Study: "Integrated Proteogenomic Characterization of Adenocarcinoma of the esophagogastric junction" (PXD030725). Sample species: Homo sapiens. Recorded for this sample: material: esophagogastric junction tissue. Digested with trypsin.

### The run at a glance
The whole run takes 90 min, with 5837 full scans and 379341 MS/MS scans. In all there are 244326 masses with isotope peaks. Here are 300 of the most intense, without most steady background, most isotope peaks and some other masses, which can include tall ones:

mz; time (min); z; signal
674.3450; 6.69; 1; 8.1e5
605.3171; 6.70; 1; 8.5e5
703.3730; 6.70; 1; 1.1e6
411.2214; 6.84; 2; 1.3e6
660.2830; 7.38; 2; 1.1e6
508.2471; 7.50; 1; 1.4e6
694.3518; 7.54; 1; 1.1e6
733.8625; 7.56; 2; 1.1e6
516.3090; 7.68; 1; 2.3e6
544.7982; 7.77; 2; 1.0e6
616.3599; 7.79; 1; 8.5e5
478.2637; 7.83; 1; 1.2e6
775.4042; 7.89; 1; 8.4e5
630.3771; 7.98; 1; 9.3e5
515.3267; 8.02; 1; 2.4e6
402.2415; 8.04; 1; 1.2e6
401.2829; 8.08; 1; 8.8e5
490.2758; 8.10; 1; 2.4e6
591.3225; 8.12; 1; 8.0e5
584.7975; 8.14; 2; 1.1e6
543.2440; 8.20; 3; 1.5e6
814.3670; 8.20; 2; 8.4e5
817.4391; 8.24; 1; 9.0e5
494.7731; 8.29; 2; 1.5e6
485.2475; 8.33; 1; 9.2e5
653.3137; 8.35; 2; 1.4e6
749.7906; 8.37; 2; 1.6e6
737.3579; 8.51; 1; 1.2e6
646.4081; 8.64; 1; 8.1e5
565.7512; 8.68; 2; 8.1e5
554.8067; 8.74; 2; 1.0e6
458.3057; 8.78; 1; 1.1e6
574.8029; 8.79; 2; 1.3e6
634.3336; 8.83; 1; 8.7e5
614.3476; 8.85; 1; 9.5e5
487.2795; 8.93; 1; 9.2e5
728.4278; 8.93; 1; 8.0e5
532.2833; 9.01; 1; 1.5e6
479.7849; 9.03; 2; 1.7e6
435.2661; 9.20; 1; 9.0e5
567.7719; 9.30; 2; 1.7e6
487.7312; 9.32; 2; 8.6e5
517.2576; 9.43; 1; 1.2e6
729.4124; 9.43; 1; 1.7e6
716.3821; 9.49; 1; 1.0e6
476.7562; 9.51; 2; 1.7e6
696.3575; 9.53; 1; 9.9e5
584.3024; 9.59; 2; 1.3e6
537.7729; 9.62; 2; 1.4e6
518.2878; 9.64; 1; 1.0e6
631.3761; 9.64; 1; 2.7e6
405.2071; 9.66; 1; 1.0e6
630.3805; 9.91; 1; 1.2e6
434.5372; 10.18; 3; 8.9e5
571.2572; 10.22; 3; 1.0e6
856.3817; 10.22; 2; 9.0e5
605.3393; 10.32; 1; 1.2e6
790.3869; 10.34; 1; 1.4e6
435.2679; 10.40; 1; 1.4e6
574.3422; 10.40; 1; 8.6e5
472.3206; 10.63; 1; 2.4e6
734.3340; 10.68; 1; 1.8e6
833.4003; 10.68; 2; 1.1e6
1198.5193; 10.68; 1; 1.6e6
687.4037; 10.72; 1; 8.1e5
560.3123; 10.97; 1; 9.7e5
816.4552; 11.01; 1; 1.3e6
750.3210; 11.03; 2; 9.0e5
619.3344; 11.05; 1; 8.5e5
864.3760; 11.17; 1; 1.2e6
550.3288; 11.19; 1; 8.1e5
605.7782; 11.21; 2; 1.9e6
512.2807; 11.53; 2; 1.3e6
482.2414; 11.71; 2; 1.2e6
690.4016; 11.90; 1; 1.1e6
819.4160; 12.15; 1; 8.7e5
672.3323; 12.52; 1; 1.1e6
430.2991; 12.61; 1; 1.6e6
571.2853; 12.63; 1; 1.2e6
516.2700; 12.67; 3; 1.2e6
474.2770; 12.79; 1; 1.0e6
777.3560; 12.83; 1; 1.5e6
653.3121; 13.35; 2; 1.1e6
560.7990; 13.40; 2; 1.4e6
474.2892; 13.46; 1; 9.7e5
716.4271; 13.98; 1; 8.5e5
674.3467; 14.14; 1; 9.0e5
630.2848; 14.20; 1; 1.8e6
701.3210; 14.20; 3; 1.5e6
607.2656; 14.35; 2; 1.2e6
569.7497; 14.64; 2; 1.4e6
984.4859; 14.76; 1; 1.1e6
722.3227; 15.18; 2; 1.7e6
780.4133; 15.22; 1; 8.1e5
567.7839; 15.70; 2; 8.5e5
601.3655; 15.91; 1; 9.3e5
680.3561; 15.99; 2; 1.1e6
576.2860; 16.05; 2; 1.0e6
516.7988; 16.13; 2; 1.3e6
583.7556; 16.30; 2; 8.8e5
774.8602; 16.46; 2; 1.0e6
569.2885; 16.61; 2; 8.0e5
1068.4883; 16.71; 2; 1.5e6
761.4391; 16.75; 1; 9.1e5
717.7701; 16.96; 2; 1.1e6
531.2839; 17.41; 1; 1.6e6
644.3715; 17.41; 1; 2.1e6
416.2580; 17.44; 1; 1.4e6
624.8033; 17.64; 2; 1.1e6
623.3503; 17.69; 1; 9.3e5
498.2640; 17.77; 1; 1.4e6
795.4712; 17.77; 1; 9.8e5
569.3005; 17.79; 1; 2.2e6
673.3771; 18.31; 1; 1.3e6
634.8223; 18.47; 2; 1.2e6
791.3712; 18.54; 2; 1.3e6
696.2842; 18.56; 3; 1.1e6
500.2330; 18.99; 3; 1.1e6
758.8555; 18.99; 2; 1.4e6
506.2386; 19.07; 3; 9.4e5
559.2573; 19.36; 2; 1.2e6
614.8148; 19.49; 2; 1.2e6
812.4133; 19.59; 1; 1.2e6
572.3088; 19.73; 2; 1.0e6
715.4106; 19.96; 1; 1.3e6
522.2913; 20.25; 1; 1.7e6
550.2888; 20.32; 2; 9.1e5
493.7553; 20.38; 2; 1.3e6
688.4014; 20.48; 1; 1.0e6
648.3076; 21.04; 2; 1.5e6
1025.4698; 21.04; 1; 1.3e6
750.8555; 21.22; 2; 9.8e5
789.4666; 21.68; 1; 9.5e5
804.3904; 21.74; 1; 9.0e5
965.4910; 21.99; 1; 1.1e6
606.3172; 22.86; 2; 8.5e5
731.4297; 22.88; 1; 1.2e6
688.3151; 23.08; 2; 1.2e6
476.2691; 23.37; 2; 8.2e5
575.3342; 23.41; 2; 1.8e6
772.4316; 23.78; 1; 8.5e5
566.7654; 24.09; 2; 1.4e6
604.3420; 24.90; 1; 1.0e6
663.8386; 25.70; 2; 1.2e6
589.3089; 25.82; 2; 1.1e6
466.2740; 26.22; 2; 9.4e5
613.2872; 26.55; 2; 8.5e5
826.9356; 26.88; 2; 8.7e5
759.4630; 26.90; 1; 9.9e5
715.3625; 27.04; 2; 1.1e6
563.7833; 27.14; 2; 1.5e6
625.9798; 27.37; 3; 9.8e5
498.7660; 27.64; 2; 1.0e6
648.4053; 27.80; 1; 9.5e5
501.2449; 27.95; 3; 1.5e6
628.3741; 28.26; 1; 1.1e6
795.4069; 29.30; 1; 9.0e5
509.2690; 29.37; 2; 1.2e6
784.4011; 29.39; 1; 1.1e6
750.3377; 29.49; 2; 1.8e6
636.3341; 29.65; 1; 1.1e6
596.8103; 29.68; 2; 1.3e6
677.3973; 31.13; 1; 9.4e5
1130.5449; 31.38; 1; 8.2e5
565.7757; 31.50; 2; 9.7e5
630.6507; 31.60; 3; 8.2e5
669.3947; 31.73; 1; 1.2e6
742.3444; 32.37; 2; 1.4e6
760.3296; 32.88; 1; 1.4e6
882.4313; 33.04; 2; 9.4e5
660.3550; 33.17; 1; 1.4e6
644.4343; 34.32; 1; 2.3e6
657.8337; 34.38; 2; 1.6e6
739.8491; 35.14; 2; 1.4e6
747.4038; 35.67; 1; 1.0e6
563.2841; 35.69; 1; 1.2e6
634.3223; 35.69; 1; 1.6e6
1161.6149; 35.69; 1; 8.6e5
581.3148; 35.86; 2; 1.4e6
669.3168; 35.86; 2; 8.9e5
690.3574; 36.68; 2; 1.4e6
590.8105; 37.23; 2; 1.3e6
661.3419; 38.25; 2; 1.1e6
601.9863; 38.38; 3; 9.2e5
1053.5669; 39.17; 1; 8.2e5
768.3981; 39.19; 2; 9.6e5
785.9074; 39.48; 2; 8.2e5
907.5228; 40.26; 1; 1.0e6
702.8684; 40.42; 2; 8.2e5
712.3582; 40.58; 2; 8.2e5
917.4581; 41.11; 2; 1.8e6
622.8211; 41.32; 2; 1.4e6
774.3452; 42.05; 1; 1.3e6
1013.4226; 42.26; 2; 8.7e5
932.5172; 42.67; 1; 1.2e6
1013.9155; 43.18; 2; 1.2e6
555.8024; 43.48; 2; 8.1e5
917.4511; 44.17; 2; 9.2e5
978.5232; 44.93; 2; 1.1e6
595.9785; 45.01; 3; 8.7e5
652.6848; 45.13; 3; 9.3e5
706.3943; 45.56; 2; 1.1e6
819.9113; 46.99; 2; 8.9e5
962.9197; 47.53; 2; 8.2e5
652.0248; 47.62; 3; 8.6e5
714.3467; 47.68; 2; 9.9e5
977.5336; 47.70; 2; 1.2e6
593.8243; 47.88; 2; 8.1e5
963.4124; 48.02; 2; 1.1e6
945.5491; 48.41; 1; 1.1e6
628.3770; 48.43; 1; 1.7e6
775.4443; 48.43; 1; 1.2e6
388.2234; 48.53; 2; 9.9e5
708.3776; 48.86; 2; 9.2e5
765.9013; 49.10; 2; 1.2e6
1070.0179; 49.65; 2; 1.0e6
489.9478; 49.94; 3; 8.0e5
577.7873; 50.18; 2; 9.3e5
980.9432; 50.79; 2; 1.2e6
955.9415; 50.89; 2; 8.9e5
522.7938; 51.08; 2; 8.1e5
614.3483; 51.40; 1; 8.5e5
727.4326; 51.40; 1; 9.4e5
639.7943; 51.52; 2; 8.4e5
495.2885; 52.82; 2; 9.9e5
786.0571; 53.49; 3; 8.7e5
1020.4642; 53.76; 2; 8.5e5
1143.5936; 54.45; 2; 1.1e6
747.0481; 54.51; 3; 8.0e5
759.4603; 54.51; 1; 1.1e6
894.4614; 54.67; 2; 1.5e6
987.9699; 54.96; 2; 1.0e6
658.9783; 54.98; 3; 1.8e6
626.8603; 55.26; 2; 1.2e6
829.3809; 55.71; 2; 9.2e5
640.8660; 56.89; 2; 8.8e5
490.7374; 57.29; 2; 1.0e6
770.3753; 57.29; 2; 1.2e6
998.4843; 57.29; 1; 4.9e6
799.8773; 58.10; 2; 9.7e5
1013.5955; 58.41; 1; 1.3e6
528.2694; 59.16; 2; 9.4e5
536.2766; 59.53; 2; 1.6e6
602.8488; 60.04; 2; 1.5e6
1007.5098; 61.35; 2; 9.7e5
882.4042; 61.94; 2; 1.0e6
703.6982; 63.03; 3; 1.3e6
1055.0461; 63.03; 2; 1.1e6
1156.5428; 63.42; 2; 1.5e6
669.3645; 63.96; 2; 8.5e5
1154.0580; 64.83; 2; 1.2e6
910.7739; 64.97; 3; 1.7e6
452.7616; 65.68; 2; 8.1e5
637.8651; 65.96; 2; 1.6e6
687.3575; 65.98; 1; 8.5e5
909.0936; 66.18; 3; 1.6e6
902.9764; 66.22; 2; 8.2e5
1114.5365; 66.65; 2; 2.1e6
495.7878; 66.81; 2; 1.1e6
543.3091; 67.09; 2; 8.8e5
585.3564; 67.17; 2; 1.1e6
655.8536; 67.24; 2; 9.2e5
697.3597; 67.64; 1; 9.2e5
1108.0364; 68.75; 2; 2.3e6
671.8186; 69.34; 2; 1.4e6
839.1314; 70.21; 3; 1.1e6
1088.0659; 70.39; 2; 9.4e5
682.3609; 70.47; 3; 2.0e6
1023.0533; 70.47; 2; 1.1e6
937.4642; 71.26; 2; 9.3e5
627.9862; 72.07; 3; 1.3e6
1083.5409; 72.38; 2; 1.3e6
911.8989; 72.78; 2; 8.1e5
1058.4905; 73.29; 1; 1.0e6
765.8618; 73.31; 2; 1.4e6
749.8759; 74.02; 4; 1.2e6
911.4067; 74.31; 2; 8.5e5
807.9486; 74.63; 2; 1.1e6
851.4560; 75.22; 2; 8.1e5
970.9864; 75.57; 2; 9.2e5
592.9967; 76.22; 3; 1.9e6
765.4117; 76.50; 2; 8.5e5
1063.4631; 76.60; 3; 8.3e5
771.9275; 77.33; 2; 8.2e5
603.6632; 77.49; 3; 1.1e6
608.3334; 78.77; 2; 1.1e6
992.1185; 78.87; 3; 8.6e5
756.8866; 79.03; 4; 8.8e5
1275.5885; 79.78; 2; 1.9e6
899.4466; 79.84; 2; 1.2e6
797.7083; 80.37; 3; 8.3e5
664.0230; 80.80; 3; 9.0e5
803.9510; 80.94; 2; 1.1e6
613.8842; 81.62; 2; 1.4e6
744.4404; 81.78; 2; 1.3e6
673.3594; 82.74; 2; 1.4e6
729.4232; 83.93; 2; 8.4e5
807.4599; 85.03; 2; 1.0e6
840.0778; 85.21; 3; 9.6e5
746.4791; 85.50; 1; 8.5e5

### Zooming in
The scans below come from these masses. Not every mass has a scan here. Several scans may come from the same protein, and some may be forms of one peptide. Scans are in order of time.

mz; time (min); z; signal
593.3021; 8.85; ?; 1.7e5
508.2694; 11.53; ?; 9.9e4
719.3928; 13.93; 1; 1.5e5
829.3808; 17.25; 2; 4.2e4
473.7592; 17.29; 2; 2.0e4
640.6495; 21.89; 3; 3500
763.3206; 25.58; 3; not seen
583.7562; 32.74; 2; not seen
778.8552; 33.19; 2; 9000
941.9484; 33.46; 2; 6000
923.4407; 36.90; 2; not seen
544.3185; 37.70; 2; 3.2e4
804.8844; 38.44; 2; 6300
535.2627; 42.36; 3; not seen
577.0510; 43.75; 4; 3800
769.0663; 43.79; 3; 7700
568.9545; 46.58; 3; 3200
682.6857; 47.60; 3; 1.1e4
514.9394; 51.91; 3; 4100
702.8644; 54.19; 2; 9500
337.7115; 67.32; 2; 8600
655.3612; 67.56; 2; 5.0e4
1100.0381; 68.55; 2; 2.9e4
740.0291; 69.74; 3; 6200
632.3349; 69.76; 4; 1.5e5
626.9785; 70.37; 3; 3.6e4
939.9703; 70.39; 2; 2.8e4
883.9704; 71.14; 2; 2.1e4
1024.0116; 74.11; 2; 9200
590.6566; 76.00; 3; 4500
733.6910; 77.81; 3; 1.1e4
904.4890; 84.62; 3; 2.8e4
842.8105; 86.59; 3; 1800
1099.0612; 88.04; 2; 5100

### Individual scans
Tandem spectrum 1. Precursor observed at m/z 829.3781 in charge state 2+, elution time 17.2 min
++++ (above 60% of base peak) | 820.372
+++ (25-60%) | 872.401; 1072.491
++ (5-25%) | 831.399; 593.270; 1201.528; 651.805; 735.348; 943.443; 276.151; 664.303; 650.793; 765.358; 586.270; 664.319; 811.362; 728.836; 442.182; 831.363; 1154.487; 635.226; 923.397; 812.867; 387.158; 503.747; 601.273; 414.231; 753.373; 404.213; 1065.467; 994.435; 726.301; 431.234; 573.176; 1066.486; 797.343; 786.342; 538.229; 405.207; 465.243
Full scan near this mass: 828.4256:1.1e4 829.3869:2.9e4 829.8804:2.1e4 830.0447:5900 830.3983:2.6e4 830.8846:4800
Annotation: 820.37 is precursor-H2O++ | 872.40 is y8 | 1072.49 is y10 | 593.27 is y5 | 1201.53 is y11 | 735.35 is y7 | 943.44 is y9 | 276.15 is y2 | 650.79 is y12++ | 586.27 is b5 | 664.32 is y6 | 923.40 is b8 | 601.27 is y11++ | 1065.47 is b10 | 994.44 is b9 | 786.34 is b7
Best hit: ELDVEEAHAASTEEK
Confidence: confident
Next best: -
From: m7GpppX diphosphatase (DCPS, Q96C86)

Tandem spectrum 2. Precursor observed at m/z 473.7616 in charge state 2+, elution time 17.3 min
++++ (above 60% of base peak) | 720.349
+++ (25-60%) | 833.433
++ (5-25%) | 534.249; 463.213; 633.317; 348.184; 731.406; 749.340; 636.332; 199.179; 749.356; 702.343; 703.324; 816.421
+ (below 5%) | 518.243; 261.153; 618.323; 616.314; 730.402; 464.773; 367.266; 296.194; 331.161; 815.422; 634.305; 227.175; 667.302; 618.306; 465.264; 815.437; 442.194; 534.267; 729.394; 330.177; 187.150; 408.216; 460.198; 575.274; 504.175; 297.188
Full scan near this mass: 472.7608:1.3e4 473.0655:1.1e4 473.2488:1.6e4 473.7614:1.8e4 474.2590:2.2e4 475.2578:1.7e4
Annotation: 720.35 is y7 | 833.43 is y8 | 534.25 is y5 | 463.21 is y4 | 633.32 is y6 | 348.18 is y3 | 199.18 is a2 | 702.34 is y7-H2O | 703.32 is y7-NH3 | 261.15 is y2 | 296.19 is b3-H2O | 331.16 is y3-NH3 | 815.42 is y8-H2O | 227.18 is b2 | 330.18 is y3-H2O | 408.22 is y8-H2O++
Best hit: ILSVADSNK
Confidence: confident
Next best: -
From: Plastin-1 (PLS1, Q14651)

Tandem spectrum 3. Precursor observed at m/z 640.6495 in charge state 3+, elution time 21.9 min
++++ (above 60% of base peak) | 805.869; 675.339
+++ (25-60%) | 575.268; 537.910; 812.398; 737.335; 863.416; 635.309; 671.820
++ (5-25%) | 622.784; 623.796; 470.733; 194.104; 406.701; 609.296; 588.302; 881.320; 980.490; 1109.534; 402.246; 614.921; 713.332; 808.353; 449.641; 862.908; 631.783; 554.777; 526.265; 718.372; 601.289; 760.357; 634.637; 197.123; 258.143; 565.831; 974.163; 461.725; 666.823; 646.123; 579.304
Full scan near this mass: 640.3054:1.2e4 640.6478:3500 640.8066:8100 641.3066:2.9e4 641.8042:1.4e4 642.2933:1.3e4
Annotation: 805.87 is y14++ | 675.34 is y6 | 812.40 is y7 | 737.34 is y13++ | 671.82 is y12++ | 470.73 is y8++ | 406.70 is y7++ | 588.30 is y5 | 980.49 is b9 | 402.25 is y3 | 554.78 is b10++ | 634.64 is precursor-H2O+++ | 461.73 is y8-H2O++ | 666.82 is b12++
Best hit: PVLHMVSSEQHSADLNR
Confidence: confident
Next best: -
From: Tyrosine-protein phosphatase non-receptor type 12 (PTPN12, Q05209)

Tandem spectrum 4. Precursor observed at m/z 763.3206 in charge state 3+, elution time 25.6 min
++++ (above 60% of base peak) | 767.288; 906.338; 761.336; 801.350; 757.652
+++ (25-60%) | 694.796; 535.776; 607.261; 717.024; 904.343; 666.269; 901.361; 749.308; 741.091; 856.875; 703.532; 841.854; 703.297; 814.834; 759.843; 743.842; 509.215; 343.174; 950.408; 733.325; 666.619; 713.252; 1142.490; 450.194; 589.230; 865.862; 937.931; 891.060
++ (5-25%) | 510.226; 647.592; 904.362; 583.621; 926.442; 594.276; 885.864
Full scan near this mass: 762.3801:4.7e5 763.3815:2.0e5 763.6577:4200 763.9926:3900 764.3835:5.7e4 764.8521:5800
Annotation: 767.29 is y7 | 761.34 is b12++ | 801.35 is y14++ | 757.65 is precursor-NH3+++ | 607.26 is y6 | 904.34 is y8 | 901.36 is b7 | 856.88 is y15-H2O++ | 743.84 is y13++ | 509.22 is y9++ | 589.23 is y10++ | 865.86 is y15++
Best hit: YQEHEDVPIC(cam)IHC(cam)SAGC(cam)GR
Confidence: confident
Next best: -
From: Tyrosine-protein phosphatase non-receptor type 12 (PTPN12, Q05209)

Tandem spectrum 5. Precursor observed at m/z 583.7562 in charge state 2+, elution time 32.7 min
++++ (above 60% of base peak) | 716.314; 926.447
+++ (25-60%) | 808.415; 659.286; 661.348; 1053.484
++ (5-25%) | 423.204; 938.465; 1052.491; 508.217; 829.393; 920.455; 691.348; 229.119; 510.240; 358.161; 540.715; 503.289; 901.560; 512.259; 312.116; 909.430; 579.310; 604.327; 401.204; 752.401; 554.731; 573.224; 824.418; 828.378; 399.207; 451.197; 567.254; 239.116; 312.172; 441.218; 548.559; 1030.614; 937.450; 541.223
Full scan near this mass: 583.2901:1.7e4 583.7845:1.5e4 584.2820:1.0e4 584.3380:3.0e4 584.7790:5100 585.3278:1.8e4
Annotation: -
Best hit: unassigned
Some peaks fit a peptide that may have been co-isolated: LDEFGEQLSK (2+, m/z 583.29): 229.12 is b2 | 358.16 is b3 | 604.33 is y5 | 661.35 is y6 | 808.42 is y7 | 1052.49 is y9

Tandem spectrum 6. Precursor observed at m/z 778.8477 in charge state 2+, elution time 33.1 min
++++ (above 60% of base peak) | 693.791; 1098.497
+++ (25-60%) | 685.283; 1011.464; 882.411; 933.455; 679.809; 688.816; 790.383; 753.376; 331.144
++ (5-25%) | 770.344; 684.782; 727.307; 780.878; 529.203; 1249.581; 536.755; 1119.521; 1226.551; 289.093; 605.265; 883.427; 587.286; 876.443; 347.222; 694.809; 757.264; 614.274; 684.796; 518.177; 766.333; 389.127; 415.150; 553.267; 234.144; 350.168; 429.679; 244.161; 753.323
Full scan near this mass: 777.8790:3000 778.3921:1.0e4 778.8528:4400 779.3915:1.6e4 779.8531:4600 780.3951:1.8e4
Annotation: 693.79 is y12++ | 1098.50 is y10 | 685.28 is y12-NH3++ | 1011.46 is y9 | 882.41 is y8 | 753.38 is y7 | 331.14 is b3 | 770.34 is precursor-NH3++ | 529.20 is b5-NH3 | 1226.55 is y11 | 605.27 is y11-NH3++ | 347.22 is y3 | 684.80 is y12-H2O++ | 389.13 is EN(deam)GS internal | 234.14 is y2
Best hit: GIC(cam)QSEEN(deam)GSFLSK
Confidence: probable
Next best: -
From: DENN domain-containing protein 10 (DENND10, Q8TCE6) (or a close relative)

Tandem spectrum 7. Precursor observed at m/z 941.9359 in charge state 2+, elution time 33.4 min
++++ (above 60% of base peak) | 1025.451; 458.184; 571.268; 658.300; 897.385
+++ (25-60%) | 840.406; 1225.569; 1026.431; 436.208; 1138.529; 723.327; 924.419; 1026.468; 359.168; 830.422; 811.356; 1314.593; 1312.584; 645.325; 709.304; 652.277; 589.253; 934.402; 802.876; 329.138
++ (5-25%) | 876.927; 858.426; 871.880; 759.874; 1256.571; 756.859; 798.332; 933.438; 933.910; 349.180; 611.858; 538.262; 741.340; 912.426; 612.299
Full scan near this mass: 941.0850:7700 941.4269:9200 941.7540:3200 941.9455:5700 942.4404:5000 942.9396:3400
Annotation: 1025.45 is y10 | 458.18 is b4 | 571.27 is b5 | 658.30 is b6 | 897.39 is y9 | 840.41 is b8-H2O | 1225.57 is y12 | 436.21 is y4 | 1138.53 is y11 | 723.33 is y7 | 830.42 is a8 | 1312.58 is y13 | 652.28 is y6 | 329.14 is b3 | 858.43 is b8 | 349.18 is y3
Best hit: NVDELSSLQSSADTSSSR
Confidence: confident
Next best: -
From: Zinc finger protein 592 (ZNF592, Q92610)

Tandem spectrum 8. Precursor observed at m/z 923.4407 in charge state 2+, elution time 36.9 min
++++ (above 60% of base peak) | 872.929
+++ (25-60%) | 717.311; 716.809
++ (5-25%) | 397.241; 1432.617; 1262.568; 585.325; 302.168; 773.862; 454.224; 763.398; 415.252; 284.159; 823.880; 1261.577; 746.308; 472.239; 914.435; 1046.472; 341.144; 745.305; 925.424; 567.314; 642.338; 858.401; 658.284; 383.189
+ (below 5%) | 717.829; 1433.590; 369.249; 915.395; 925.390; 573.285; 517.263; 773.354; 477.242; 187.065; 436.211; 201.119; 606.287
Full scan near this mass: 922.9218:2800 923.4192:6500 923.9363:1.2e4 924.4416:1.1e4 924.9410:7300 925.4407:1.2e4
Annotation: 585.33 is b6 | 302.17 is STI internal | 773.86 is y16++ | 454.22 is b5-H2O | 284.16 is STI-H2O internal | 1261.58 is y13 | 472.24 is b5 | 914.44 is precursor-H2O++ | 1046.47 is y10 | 745.31 is y7 | 567.31 is b6-H2O | 642.34 is b7 | 858.40 is y8 | 658.28 is y6 | 383.19 is b4-H2O
Best hit: EGITAIGGTSTISSEGTQH
Confidence: probable
Next best: -
From: Plastin-1 (PLS1, Q14651)

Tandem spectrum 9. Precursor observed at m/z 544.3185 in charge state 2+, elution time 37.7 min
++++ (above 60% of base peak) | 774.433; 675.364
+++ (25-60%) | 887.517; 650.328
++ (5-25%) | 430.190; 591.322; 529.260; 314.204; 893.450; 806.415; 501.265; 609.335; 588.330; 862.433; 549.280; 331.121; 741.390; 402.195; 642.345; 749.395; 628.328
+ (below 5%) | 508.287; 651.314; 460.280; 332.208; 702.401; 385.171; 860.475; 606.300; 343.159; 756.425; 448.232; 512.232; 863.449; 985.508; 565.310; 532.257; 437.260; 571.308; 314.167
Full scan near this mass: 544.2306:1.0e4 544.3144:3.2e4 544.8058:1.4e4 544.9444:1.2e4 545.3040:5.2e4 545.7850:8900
Annotation: -
Best hit: no confident match

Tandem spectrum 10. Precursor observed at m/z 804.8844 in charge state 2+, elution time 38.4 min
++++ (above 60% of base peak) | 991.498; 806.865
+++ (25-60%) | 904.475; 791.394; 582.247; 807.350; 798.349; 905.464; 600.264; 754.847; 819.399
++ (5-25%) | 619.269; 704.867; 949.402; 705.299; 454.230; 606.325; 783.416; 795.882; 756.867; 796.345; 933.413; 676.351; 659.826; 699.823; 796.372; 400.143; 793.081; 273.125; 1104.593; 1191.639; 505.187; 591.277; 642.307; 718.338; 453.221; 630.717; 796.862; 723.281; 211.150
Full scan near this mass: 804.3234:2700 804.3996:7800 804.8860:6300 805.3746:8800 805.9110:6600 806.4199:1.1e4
Annotation: 991.50 is y9 | 904.48 is y8 | 791.39 is y7 | 600.26 is b7-H2O | 705.30 is b8 | 795.88 is precursor-H2O++ | 933.41 is b10 | 676.35 is y6 | 796.37 is precursor-NH3++ | 400.14 is b5-H2O | 1104.59 is y10 | 1191.64 is y11 | 505.19 is b6
Best hit: GSGDTSISIDTEASIR
Confidence: probable
Next best: -
From: Leucine-rich repeat flightless-interacting protein 1 (LRRFIP1, Q32MZ4)

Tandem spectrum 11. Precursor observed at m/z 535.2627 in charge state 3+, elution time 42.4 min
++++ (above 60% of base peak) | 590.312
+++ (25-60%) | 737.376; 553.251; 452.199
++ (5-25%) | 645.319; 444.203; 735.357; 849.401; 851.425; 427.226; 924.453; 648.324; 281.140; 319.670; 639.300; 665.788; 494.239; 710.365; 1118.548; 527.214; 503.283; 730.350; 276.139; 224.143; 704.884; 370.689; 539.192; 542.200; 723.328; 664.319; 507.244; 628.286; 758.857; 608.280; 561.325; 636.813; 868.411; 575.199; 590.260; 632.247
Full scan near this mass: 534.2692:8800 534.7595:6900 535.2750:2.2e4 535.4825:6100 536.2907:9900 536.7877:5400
Annotation: 590.31 is y5 | 737.38 is y6 | 553.25 is b5 | 452.20 is b4 | 645.32 is y11++ | 735.36 is b7-H2O | 849.40 is b8-H2O | 851.43 is y7 | 648.32 is b6-H2O | 503.28 is y4 | 636.81 is y11-NH3++
Best hit: AGWHTISNFSQDIK
Confidence: confident
Next best: -
From: Plastin-1 (PLS1, Q14651)

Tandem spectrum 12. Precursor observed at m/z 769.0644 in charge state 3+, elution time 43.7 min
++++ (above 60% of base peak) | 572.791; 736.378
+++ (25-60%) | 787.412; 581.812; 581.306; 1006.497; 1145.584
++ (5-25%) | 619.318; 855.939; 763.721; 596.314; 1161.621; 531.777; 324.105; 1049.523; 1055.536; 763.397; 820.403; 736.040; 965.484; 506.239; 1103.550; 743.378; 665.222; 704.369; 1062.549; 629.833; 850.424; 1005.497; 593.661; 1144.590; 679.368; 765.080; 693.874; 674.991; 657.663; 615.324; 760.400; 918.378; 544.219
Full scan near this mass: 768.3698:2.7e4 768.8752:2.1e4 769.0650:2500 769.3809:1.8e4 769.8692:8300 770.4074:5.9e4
Annotation: 572.79 is y11++ | 787.41 is y8 | 581.81 is b10++ iso1 | 581.31 is b10++ | 619.32 is y6 | 596.31 is b5 | 1161.62 is b10 | 763.40 is precursor-NH3+++ | 820.40 is b7 | 736.04 is y20+++ | 506.24 is y5 | 1103.55 is y20++ | 629.83 is b11++ | 1005.50 is y18++ | 1144.59 is y11 | 693.87 is y13++
Best hit: VPVNWSHVNKPPYPALGGNMK
Confidence: confident
Next best: -
From: Plastin-1 (PLS1, Q14651)

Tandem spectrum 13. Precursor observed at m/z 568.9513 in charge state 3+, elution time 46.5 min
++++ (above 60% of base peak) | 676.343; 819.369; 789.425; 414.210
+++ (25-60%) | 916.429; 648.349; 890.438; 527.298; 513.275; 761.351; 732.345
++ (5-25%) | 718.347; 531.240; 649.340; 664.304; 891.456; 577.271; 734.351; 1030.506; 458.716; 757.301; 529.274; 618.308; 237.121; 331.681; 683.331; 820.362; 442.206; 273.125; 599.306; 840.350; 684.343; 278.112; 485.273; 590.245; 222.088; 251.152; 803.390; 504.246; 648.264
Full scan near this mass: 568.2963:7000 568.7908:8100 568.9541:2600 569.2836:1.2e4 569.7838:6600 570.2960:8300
Annotation: 676.34 is b5 | 819.37 is y6 | 789.43 is b6 | 414.21 is YLH internal | 916.43 is y7 | 648.35 is a5 | 527.30 is LHYL internal | 513.28 is b4 | 732.35 is y5 | 577.27 is YLHY internal | 458.72 is y7++ | 803.39 is y12++
Best hit: VYLHYLPSYYHLH
Confidence: confident
Next best: -
From: m7GpppX diphosphatase (DCPS, Q96C86)

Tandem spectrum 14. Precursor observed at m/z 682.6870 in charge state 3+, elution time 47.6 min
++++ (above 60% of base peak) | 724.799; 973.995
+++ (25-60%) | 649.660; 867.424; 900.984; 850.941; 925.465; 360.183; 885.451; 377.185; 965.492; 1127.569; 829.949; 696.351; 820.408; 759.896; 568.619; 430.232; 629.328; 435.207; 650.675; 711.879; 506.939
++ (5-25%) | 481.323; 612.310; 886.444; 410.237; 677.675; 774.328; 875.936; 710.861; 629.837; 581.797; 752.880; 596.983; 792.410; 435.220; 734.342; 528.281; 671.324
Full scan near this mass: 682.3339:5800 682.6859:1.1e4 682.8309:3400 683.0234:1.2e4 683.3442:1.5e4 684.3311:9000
Against scan 12, the neutral mass is about 259.13 Da lighter. The peaks in common include that scan's b7 and b11++. Shifted by that mass, divided by the ion's charge: scan 12's y6 to 360.18 (y4 here), y8 to 528.28 (y6 here), y11 to 885.45 (y9 here), y18++ to 875.94 (y16++ here), y20++ to 974.00 (y18++ here).
Annotation: 974.00 is y18++ | 867.42 is y16-NH3++ | 925.47 is y17++ | 360.18 is y4 | 885.45 is y9 | 965.49 is y18-NH3++ | 1127.57 is y11 | 820.41 is b7 | 759.90 is b13++ | 410.24 is b4 | 875.94 is y16++ | 629.84 is b11++ | 792.41 is a7 | 528.28 is y6
Best hit: VPVNWSHVNKPPYPALGGN
Confidence: confident
Next best: -
From: Plastin-1 (PLS1, Q14651)

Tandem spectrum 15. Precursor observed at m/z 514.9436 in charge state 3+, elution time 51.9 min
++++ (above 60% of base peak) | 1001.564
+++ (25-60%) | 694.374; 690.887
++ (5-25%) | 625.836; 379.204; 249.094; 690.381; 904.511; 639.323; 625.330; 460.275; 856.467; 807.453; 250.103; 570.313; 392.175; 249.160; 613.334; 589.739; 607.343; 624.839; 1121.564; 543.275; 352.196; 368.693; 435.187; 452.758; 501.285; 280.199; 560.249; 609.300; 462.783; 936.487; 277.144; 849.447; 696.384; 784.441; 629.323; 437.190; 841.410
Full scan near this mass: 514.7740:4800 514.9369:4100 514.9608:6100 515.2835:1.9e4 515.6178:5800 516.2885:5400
Annotation: 1001.56 is y9 | 694.37 is y6 | 690.89 is y12++ iso1 | 625.84 is y11-NH3++ iso1 | 379.20 is LQH internal | 690.38 is y12++ | 904.51 is y8 | 639.32 is b5 | 625.33 is y11-NH3++ | 460.28 is y4 | 807.45 is y7 | 249.16 is a2 | 613.33 is PPISFA internal | 607.34 is y5 | 624.84 is y11-H2O++ | 368.69 is b6++ | 435.19 is SFAE internal | 452.76 is y8++ | 501.29 is y9++ | 936.49 is b8
Best hit: YLQHPPISFAELK
Confidence: confident
Next best: -
From: Active breakpoint cluster region-related protein (ABR, Q12979)

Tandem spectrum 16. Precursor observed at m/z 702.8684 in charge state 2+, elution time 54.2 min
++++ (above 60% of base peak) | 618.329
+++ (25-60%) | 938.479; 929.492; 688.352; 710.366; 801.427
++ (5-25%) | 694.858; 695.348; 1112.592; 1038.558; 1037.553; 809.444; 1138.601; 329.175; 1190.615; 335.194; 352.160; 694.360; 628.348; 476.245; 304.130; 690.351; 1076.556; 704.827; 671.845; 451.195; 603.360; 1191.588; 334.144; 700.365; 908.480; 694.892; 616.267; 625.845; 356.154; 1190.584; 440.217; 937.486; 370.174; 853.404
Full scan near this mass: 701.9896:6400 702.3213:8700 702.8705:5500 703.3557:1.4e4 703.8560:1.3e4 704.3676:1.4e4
Annotation: 929.49 is y8 | 688.35 is y6 | 801.43 is y7 | 1190.62 is y10 | 694.36 is precursor-NH3++ | 476.25 is b4 | 1076.56 is y9 | 700.37 is b6-NH3
Best hit: TLNFQISEVEPK
Confidence: probable
Next best: -
From: N-alpha-acetyltransferase 10 (NAA10, P41227) (or a close relative)

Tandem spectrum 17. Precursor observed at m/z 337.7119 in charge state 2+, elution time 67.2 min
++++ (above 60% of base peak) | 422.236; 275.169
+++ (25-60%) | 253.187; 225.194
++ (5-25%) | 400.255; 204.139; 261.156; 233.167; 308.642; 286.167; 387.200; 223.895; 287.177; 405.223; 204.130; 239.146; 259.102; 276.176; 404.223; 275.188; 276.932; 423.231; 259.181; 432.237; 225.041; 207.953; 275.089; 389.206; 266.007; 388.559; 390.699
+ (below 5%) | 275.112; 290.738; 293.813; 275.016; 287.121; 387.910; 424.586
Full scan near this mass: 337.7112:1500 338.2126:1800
Annotation: 275.17 is y3 | 400.26 is b4 | 204.13 is y2
Best hit: GKITAGK
Confidence: likely
Next best: -
From: Protein piccolo (PCLO, Q9Y6V0), if the peptide is right

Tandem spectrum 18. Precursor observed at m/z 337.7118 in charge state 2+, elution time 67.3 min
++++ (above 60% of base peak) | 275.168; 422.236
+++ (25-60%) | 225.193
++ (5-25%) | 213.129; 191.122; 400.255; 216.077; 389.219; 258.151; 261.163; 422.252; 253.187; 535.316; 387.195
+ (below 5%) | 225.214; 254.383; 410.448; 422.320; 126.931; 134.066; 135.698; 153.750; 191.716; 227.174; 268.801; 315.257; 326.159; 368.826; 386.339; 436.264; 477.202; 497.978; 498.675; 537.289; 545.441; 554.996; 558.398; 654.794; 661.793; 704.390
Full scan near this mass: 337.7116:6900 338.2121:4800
Annotation: 275.17 is y3 | 400.26 is b4
Best hit: GKITAGK
Confidence: unlikely
Next best: -
From: Protein piccolo (PCLO, Q9Y6V0), if the peptide is right

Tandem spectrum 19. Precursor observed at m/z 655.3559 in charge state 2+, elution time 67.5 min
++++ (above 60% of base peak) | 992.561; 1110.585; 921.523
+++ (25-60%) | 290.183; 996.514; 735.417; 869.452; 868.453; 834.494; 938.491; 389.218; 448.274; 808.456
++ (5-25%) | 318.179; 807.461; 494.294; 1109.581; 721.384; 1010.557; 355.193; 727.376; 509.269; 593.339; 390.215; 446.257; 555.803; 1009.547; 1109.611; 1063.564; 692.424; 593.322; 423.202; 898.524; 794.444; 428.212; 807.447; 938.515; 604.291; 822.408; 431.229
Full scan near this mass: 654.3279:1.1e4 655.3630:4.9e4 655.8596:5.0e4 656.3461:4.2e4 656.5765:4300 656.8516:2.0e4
Annotation: 996.51 is y8 | 868.45 is y7 | 721.38 is y6 | 446.26 is y4 | 1109.61 is y9 | 593.32 is y5
Best hit: SILQFQFAEVK
Confidence: probable
Next best: -
From: Leucine-rich repeat flightless-interacting protein 1 (LRRFIP1, Q32MZ4)

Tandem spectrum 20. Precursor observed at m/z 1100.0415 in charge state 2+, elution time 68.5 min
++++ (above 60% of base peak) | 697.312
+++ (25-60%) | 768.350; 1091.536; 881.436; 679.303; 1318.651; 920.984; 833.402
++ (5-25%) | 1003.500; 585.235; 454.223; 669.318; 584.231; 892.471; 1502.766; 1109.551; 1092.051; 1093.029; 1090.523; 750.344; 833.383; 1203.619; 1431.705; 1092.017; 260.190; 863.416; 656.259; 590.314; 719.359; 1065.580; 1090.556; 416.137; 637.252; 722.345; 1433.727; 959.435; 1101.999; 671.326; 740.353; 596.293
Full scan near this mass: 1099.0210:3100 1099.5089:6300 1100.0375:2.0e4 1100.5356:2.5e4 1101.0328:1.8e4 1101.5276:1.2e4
Annotation: 697.31 is b8 | 768.35 is b9 | 1091.54 is precursor-NH3++ | 881.44 is b10 | 679.30 is b8-H2O | 1318.65 is y12 | 920.98 is y18++ | 833.40 is y7 | 1003.50 is y9 | 669.32 is a8 | 584.23 is b7 | 892.47 is y17++ | 1502.77 is y14 | 1109.55 is b12 | 1090.52 is y10 | 750.34 is b9-H2O | 1203.62 is y11 | 1431.71 is y13 | 863.42 is b10-H2O | 590.31 is y5 | 719.36 is y6 | 416.14 is b5 | 740.35 is a9
Best hit: GGEDGPAIAIDLSGINETNDLK
Confidence: confident
Next best: -
From: Plastin-1 (PLS1, Q14651)

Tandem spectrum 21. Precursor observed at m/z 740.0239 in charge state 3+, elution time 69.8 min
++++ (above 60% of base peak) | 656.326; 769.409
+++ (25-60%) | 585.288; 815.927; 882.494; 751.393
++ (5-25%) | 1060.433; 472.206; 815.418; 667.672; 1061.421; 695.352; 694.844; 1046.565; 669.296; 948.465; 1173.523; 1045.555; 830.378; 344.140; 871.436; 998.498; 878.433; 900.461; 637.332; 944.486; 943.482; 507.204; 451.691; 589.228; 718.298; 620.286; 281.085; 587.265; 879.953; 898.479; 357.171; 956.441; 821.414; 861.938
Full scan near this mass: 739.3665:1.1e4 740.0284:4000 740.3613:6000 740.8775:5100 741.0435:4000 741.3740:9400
Annotation: 656.33 is y5 | 769.41 is y6 | 585.29 is y4 | 882.49 is y7 | 751.39 is y12++ | 1060.43 is b8 | 472.21 is y3 | 815.42 is y13++ | 695.35 is y11++ iso1 | 694.84 is y11++ | 1173.52 is b9 | 1045.56 is y8 | 830.38 is b6 | 637.33 is y10++ | 943.48 is y15++ | 507.20 is DDLY internal | 589.23 is b4
Best hit: W(diox)NQQQLDDLYLIAIC(cam)HR
Confidence: probable
Next best: -
From: m7GpppX diphosphatase (DCPS, Q96C86)

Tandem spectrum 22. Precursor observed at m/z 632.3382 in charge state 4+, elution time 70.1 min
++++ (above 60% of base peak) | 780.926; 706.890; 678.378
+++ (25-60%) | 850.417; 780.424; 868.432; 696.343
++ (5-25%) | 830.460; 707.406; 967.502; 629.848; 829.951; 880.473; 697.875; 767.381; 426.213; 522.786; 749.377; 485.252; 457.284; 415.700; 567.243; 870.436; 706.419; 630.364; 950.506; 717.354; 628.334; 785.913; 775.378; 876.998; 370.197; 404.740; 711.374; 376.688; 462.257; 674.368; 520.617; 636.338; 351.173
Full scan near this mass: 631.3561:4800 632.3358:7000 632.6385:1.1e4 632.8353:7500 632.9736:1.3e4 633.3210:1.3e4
Annotation: 706.89 is y13++ | 678.38 is y12++ | 850.42 is b8-H2O | 780.42 is y14++ | 868.43 is b8 | 696.34 is b6 | 830.46 is y15++ iso1 | 967.50 is b9 | 629.85 is y11++ | 829.95 is y15++ | 880.47 is y16++ | 697.88 is y13-H2O++ | 767.38 is b7 | 426.21 is b8-NH3++ | 522.79 is y9++ | 749.38 is b7-H2O | 775.38 is y7 | 462.26 is y4 | 520.62 is y14+++
Best hit: MSLHNLATVFGPTLLRPSEVESK
Confidence: probable
Next best: -
From: Active breakpoint cluster region-related protein (ABR, Q12979)

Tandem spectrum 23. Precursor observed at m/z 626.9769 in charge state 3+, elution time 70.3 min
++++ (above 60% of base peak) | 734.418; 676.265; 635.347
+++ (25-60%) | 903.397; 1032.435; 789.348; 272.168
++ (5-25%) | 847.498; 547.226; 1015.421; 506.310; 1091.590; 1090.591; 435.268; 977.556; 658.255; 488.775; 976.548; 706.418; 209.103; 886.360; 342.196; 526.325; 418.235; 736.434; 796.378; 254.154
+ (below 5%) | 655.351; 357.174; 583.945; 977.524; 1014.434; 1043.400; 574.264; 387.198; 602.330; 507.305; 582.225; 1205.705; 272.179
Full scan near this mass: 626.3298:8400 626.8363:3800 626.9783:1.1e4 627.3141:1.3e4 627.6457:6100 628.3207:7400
Annotation: 734.42 is b7 | 676.27 is y5 | 635.35 is b6 | 903.40 is y7 | 1032.44 is y8 | 789.35 is y6 | 272.17 is y2 | 847.50 is b8 | 547.23 is y4 | 1015.42 is y8-NH3 | 506.31 is b5 | 1091.59 is b10 iso1 | 1090.59 is b10 | 435.27 is b4 | 977.56 is b9 iso1 | 658.26 is y5-H2O | 488.78 is b9++ | 976.55 is b9 | 706.42 is a7 | 209.10 is b2 | 886.36 is y7-NH3 | 357.17 is IEN internal | 1014.43 is y8-H2O | 387.20 is y3 | 602.33 is b11++
Best hit: AHLLAEVIENLEC(cam)DPR
Confidence: confident
Next best: -
From: m7GpppX diphosphatase (DCPS, Q96C86)

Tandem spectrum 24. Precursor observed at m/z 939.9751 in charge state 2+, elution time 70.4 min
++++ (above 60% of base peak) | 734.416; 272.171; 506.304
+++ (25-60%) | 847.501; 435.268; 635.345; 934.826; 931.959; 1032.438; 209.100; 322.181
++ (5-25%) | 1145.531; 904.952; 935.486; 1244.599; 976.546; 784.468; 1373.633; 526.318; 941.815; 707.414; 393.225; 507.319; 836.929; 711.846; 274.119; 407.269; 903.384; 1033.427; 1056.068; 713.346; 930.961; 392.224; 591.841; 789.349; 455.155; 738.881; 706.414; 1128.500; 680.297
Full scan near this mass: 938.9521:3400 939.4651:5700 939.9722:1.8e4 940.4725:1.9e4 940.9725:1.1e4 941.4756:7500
The same neutral mass as scan 23, in a different charge state and at about the same time. Shared peaks include scan 23's b6, b7, b8, b9, y2, y6, y7 and y8.
Annotation: 734.42 is b7 | 272.17 is y2 | 506.30 is b5 | 847.50 is b8 | 435.27 is b4 | 635.35 is b6 | 1032.44 is y8 | 209.10 is b2 | 322.18 is b3 | 1145.53 is y9 | 1244.60 is y10 | 976.55 is b9 | 1373.63 is y11 | 903.38 is y7 | 930.96 is precursor-H2O++ | 789.35 is y6 | 1128.50 is y9-NH3
Best hit: AHLLAEVIENLEC(cam)DPR
Confidence: confident
Next best: -
From: m7GpppX diphosphatase (DCPS, Q96C86)

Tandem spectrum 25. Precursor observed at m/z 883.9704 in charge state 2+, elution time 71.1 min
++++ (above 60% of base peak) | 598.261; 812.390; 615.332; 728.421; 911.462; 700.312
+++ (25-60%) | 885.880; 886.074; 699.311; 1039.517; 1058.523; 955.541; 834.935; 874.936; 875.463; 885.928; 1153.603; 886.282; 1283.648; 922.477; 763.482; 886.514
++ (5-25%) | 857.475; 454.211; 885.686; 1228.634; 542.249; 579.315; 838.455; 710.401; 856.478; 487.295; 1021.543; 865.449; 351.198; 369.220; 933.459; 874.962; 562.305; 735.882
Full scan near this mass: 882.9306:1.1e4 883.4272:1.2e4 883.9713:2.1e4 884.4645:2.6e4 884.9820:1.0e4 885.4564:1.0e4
Annotation: 598.26 is y5 | 812.39 is y7 | 615.33 is b6 | 728.42 is b7 | 911.46 is y8 | 699.31 is y6 | 1039.52 is y9 | 955.54 is b9 | 875.46 is precursor-NH3++ | 454.21 is y3 | 838.46 is b8-H2O | 710.40 is b7-H2O | 856.48 is b8 | 874.96 is precursor-H2O++
Best hit: VLSSVELQVLTGSC(cam)FK
Confidence: probable
Next best: -
From: Active breakpoint cluster region-related protein (ABR, Q12979)

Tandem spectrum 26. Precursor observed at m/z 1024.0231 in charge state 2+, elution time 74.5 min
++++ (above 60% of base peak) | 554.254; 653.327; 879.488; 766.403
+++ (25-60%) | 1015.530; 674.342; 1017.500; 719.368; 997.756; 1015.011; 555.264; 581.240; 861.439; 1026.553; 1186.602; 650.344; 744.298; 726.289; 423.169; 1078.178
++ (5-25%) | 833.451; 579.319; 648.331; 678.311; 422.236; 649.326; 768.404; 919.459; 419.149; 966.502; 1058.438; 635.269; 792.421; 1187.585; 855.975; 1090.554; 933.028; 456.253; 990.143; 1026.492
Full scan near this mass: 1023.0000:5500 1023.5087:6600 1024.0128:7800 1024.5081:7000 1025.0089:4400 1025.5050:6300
Annotation: 719.37 is y6 | 1015.01 is precursor-H2O++ | 861.44 is y8 | 1186.60 is b10 | 648.33 is y5 | 966.50 is y17-H2O++
Best hit: PATENFLYHLAAAEQMLK
Confidence: unlikely
Next best: -
From: DENN domain-containing protein 10 (DENND10, Q8TCE6) (or a close relative), if the peptide is right

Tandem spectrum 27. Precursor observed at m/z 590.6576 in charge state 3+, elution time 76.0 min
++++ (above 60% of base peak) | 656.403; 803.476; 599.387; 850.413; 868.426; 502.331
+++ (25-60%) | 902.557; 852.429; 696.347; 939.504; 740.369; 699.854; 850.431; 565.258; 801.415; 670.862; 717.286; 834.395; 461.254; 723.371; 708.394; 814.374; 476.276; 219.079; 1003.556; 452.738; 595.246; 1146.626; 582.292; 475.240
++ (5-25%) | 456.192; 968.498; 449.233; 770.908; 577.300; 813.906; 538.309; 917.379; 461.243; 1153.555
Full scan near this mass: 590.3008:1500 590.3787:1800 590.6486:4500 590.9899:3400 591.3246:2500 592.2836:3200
Annotation: 656.40 is y6 | 803.48 is y7 | 599.39 is y5 | 868.43 is b8 | 502.33 is y4 | 902.56 is y8 | 696.35 is b6 | 850.43 is b8-H2O | 565.26 is b5-H2O | 219.08 is b2 | 577.30 is b11-H2O++
Best hit: MSLHNLATVFGPTLLR
Confidence: probable
Next best: -
From: Active breakpoint cluster region-related protein (ABR, Q12979) (or a close relative)

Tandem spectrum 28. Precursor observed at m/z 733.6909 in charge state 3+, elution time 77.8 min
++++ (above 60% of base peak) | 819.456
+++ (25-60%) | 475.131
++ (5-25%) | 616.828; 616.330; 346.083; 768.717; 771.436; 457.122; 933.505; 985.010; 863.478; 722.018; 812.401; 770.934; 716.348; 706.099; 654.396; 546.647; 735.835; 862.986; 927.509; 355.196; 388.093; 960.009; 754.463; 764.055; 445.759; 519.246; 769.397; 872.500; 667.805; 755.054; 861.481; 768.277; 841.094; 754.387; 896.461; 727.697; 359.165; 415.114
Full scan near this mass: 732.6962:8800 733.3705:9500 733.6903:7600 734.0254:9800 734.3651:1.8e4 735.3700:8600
Annotation: 819.46 is y15++ | 475.13 is b4 | 346.08 is b3 | 771.44 is y14++ iso1 | 457.12 is b4-H2O | 985.01 is y18++ | 770.93 is y14++ | 654.40 is y6 | 862.99 is y16++ | 927.51 is y17++ | 355.20 is SPGL internal | 445.76 is y8++ | 872.50 is y8-H2O | 727.70 is precursor-H2O+++
Best hit: DDDESPGLYGFLHVIVHSAK
Confidence: probable
Next best: -
From: Active breakpoint cluster region-related protein (ABR, Q12979)

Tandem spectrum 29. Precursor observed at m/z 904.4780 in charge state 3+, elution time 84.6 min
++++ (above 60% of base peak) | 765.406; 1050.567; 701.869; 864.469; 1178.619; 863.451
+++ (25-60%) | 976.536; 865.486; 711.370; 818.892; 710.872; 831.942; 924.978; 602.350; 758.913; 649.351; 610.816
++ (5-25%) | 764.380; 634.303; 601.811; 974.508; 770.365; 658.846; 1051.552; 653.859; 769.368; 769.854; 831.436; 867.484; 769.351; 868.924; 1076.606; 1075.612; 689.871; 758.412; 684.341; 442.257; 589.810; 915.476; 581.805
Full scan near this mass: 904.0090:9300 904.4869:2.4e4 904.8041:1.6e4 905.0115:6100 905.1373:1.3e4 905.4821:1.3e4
Annotation: 765.41 is y6 | 1050.57 is y8 | 701.87 is b13-H2O++ | 864.47 is y7 | 1178.62 is y9 | 711.37 is b13++ iso1 | 710.87 is b13++ | 602.35 is y5 | 758.91 is b14-NH3++ | 610.82 is b11++ | 601.81 is b11-H2O++ | 658.85 is b12-NH3++ | 831.44 is b15++ | 689.87 is y11++ | 758.41 is b14-H2O++ | 442.26 is b4 | 589.81 is y9++ | 915.48 is b16-H2O++
Best hit: NITLPHLESQSLSIQWVYNILDK
Confidence: probable
Next best: -
From: m7GpppX diphosphatase (DCPS, Q96C86)
Likely also present: DFVDHIDLVDPVDGVVLVDPEYLK (3+, m/z 904.46): 649.35 is y5 | 764.38 is y6 | 863.45 is y7 | 976.54 is y8

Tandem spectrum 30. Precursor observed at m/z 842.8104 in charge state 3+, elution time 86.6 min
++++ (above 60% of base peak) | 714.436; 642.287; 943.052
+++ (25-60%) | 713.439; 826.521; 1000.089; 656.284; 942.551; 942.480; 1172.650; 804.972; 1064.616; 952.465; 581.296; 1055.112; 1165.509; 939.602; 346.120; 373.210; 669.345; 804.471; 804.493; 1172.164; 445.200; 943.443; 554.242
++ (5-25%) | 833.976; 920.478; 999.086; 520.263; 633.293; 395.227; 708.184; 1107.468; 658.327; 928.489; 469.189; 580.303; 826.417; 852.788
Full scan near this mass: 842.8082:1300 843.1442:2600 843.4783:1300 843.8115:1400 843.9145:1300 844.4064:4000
Annotation: 943.05 is y16++ iso1 | 713.44 is y6 | 826.52 is y7 | 942.55 is y16++ | 804.97 is y14++ iso1 | 1055.11 is y18-NH3++ | 939.60 is y8 | 804.47 is y14++ | 999.09 is y17++
Best hit: LASEEIYINQLEALLLPMKPLK
Confidence: probable
Next best: -
From: Active breakpoint cluster region-related protein (ABR, Q12979)

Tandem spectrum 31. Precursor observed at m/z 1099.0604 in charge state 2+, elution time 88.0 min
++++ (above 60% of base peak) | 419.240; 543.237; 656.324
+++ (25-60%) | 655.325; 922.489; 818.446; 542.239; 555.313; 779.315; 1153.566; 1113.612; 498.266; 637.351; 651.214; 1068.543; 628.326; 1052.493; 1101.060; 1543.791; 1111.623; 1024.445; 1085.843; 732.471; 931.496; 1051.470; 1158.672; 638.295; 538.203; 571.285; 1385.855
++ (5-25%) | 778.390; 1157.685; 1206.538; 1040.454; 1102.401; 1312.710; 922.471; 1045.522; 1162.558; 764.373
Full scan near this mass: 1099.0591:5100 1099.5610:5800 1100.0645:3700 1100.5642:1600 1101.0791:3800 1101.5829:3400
Annotation: 419.24 is y3 | 1153.57 is b9 | 931.50 is y8 | 538.20 is b4 | 1157.69 is y10
Best hit: M(ox)FENEFLLLLNSPTIPFR
Confidence: probable
Next best: -
From: Active breakpoint cluster region-related protein (ABR, Q12979)

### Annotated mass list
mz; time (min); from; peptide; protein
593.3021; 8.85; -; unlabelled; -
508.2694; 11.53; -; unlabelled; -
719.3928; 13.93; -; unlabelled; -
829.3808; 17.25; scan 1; ELDVEEAHAASTEEK; DCPS
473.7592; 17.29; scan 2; ILSVADSNK; PLS1
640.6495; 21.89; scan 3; PVLHMVSSEQHSADLNR; PTPN12
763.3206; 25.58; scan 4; YQEHEDVPIC(cam)IHC(cam)SAGC(cam)GR; PTPN12
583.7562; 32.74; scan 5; unlabelled; -
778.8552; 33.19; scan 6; GIC(cam)QSEEN(deam)GSFLSK; DENND10 (or a close relative)
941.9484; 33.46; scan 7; NVDELSSLQSSADTSSSR; ZNF592
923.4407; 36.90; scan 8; EGITAIGGTSTISSEGTQH; PLS1
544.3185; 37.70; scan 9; unlabelled; -
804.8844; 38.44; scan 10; GSGDTSISIDTEASIR; LRRFIP1
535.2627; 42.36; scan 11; AGWHTISNFSQDIK; PLS1
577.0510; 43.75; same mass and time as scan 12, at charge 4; VPVNWSHVNKPPYPALGGNMK; PLS1
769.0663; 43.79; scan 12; VPVNWSHVNKPPYPALGGNMK; PLS1
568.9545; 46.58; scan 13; VYLHYLPSYYHLH; DCPS
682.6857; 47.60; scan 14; VPVNWSHVNKPPYPALGGN; PLS1
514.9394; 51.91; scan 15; YLQHPPISFAELK; ABR
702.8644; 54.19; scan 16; TLNFQISEVEPK; NAA10 (or a close relative)
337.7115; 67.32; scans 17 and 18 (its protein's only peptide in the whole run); GKITAGK (uncertain); PCLO, if the peptide is right (rests on one peptide)
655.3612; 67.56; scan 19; SILQFQFAEVK; LRRFIP1
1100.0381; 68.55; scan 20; GGEDGPAIAIDLSGINETNDLK; PLS1
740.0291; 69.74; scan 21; W(diox)NQQQLDDLYLIAIC(cam)HR; DCPS
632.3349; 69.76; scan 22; MSLHNLATVFGPTLLRPSEVESK; ABR
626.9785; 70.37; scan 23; AHLLAEVIENLEC(cam)DPR; DCPS
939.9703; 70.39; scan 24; AHLLAEVIENLEC(cam)DPR; DCPS
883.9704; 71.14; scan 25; VLSSVELQVLTGSC(cam)FK; ABR
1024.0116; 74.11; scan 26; PATENFLYHLAAAEQMLK (only a guess); DENND10 (or a close relative), if the peptide is right
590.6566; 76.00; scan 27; MSLHNLATVFGPTLLR; ABR (or a close relative)
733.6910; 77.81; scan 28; DDDESPGLYGFLHVIVHSAK; ABR
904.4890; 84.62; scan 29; NITLPHLESQSLSIQWVYNILDK; DCPS
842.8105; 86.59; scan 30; LASEEIYINQLEALLLPMKPLK; ABR
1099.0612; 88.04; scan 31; M(ox)FENEFLLLLNSPTIPFR; ABR

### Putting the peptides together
- Scans 1, 13, 21, 23, 24 and 29: 5 peptides of m7GpppX diphosphatase (DCPS, Q96C86). These scans cover residues 14-28, 160-182, 208-224, 265-277 and 295-310 of its 337 residues.
- Scans 2, 8, 11, 12, 14 and 20: 6 peptides of Plastin-1 (PLS1, Q14651). These scans cover residues 59-67, 100-118, 283-296, 312-333 and 436-456 of its 629 residues.
- Scans 3 and 4: 2 peptides of Tyrosine-protein phosphatase non-receptor type 12 (PTPN12, Q05209). These scans cover residues 219-237 and 391-407 of its 780 residues.
- Scans 10 and 19: 2 peptides of Leucine-rich repeat flightless-interacting protein 1 (LRRFIP1, Q32MZ4). These scans cover residues 119-134 and 228-238 of its 808 residues.
- Scans 15, 22, 25, 27, 28, 30 and 31: 7 peptides of Active breakpoint cluster region-related protein (ABR, Q12979). These scans cover residues 100-121, 411-428, 466-481, 495-514, 791-813 and 837-849 of its 859 residues. 1 of the peptides could also come from a close relative.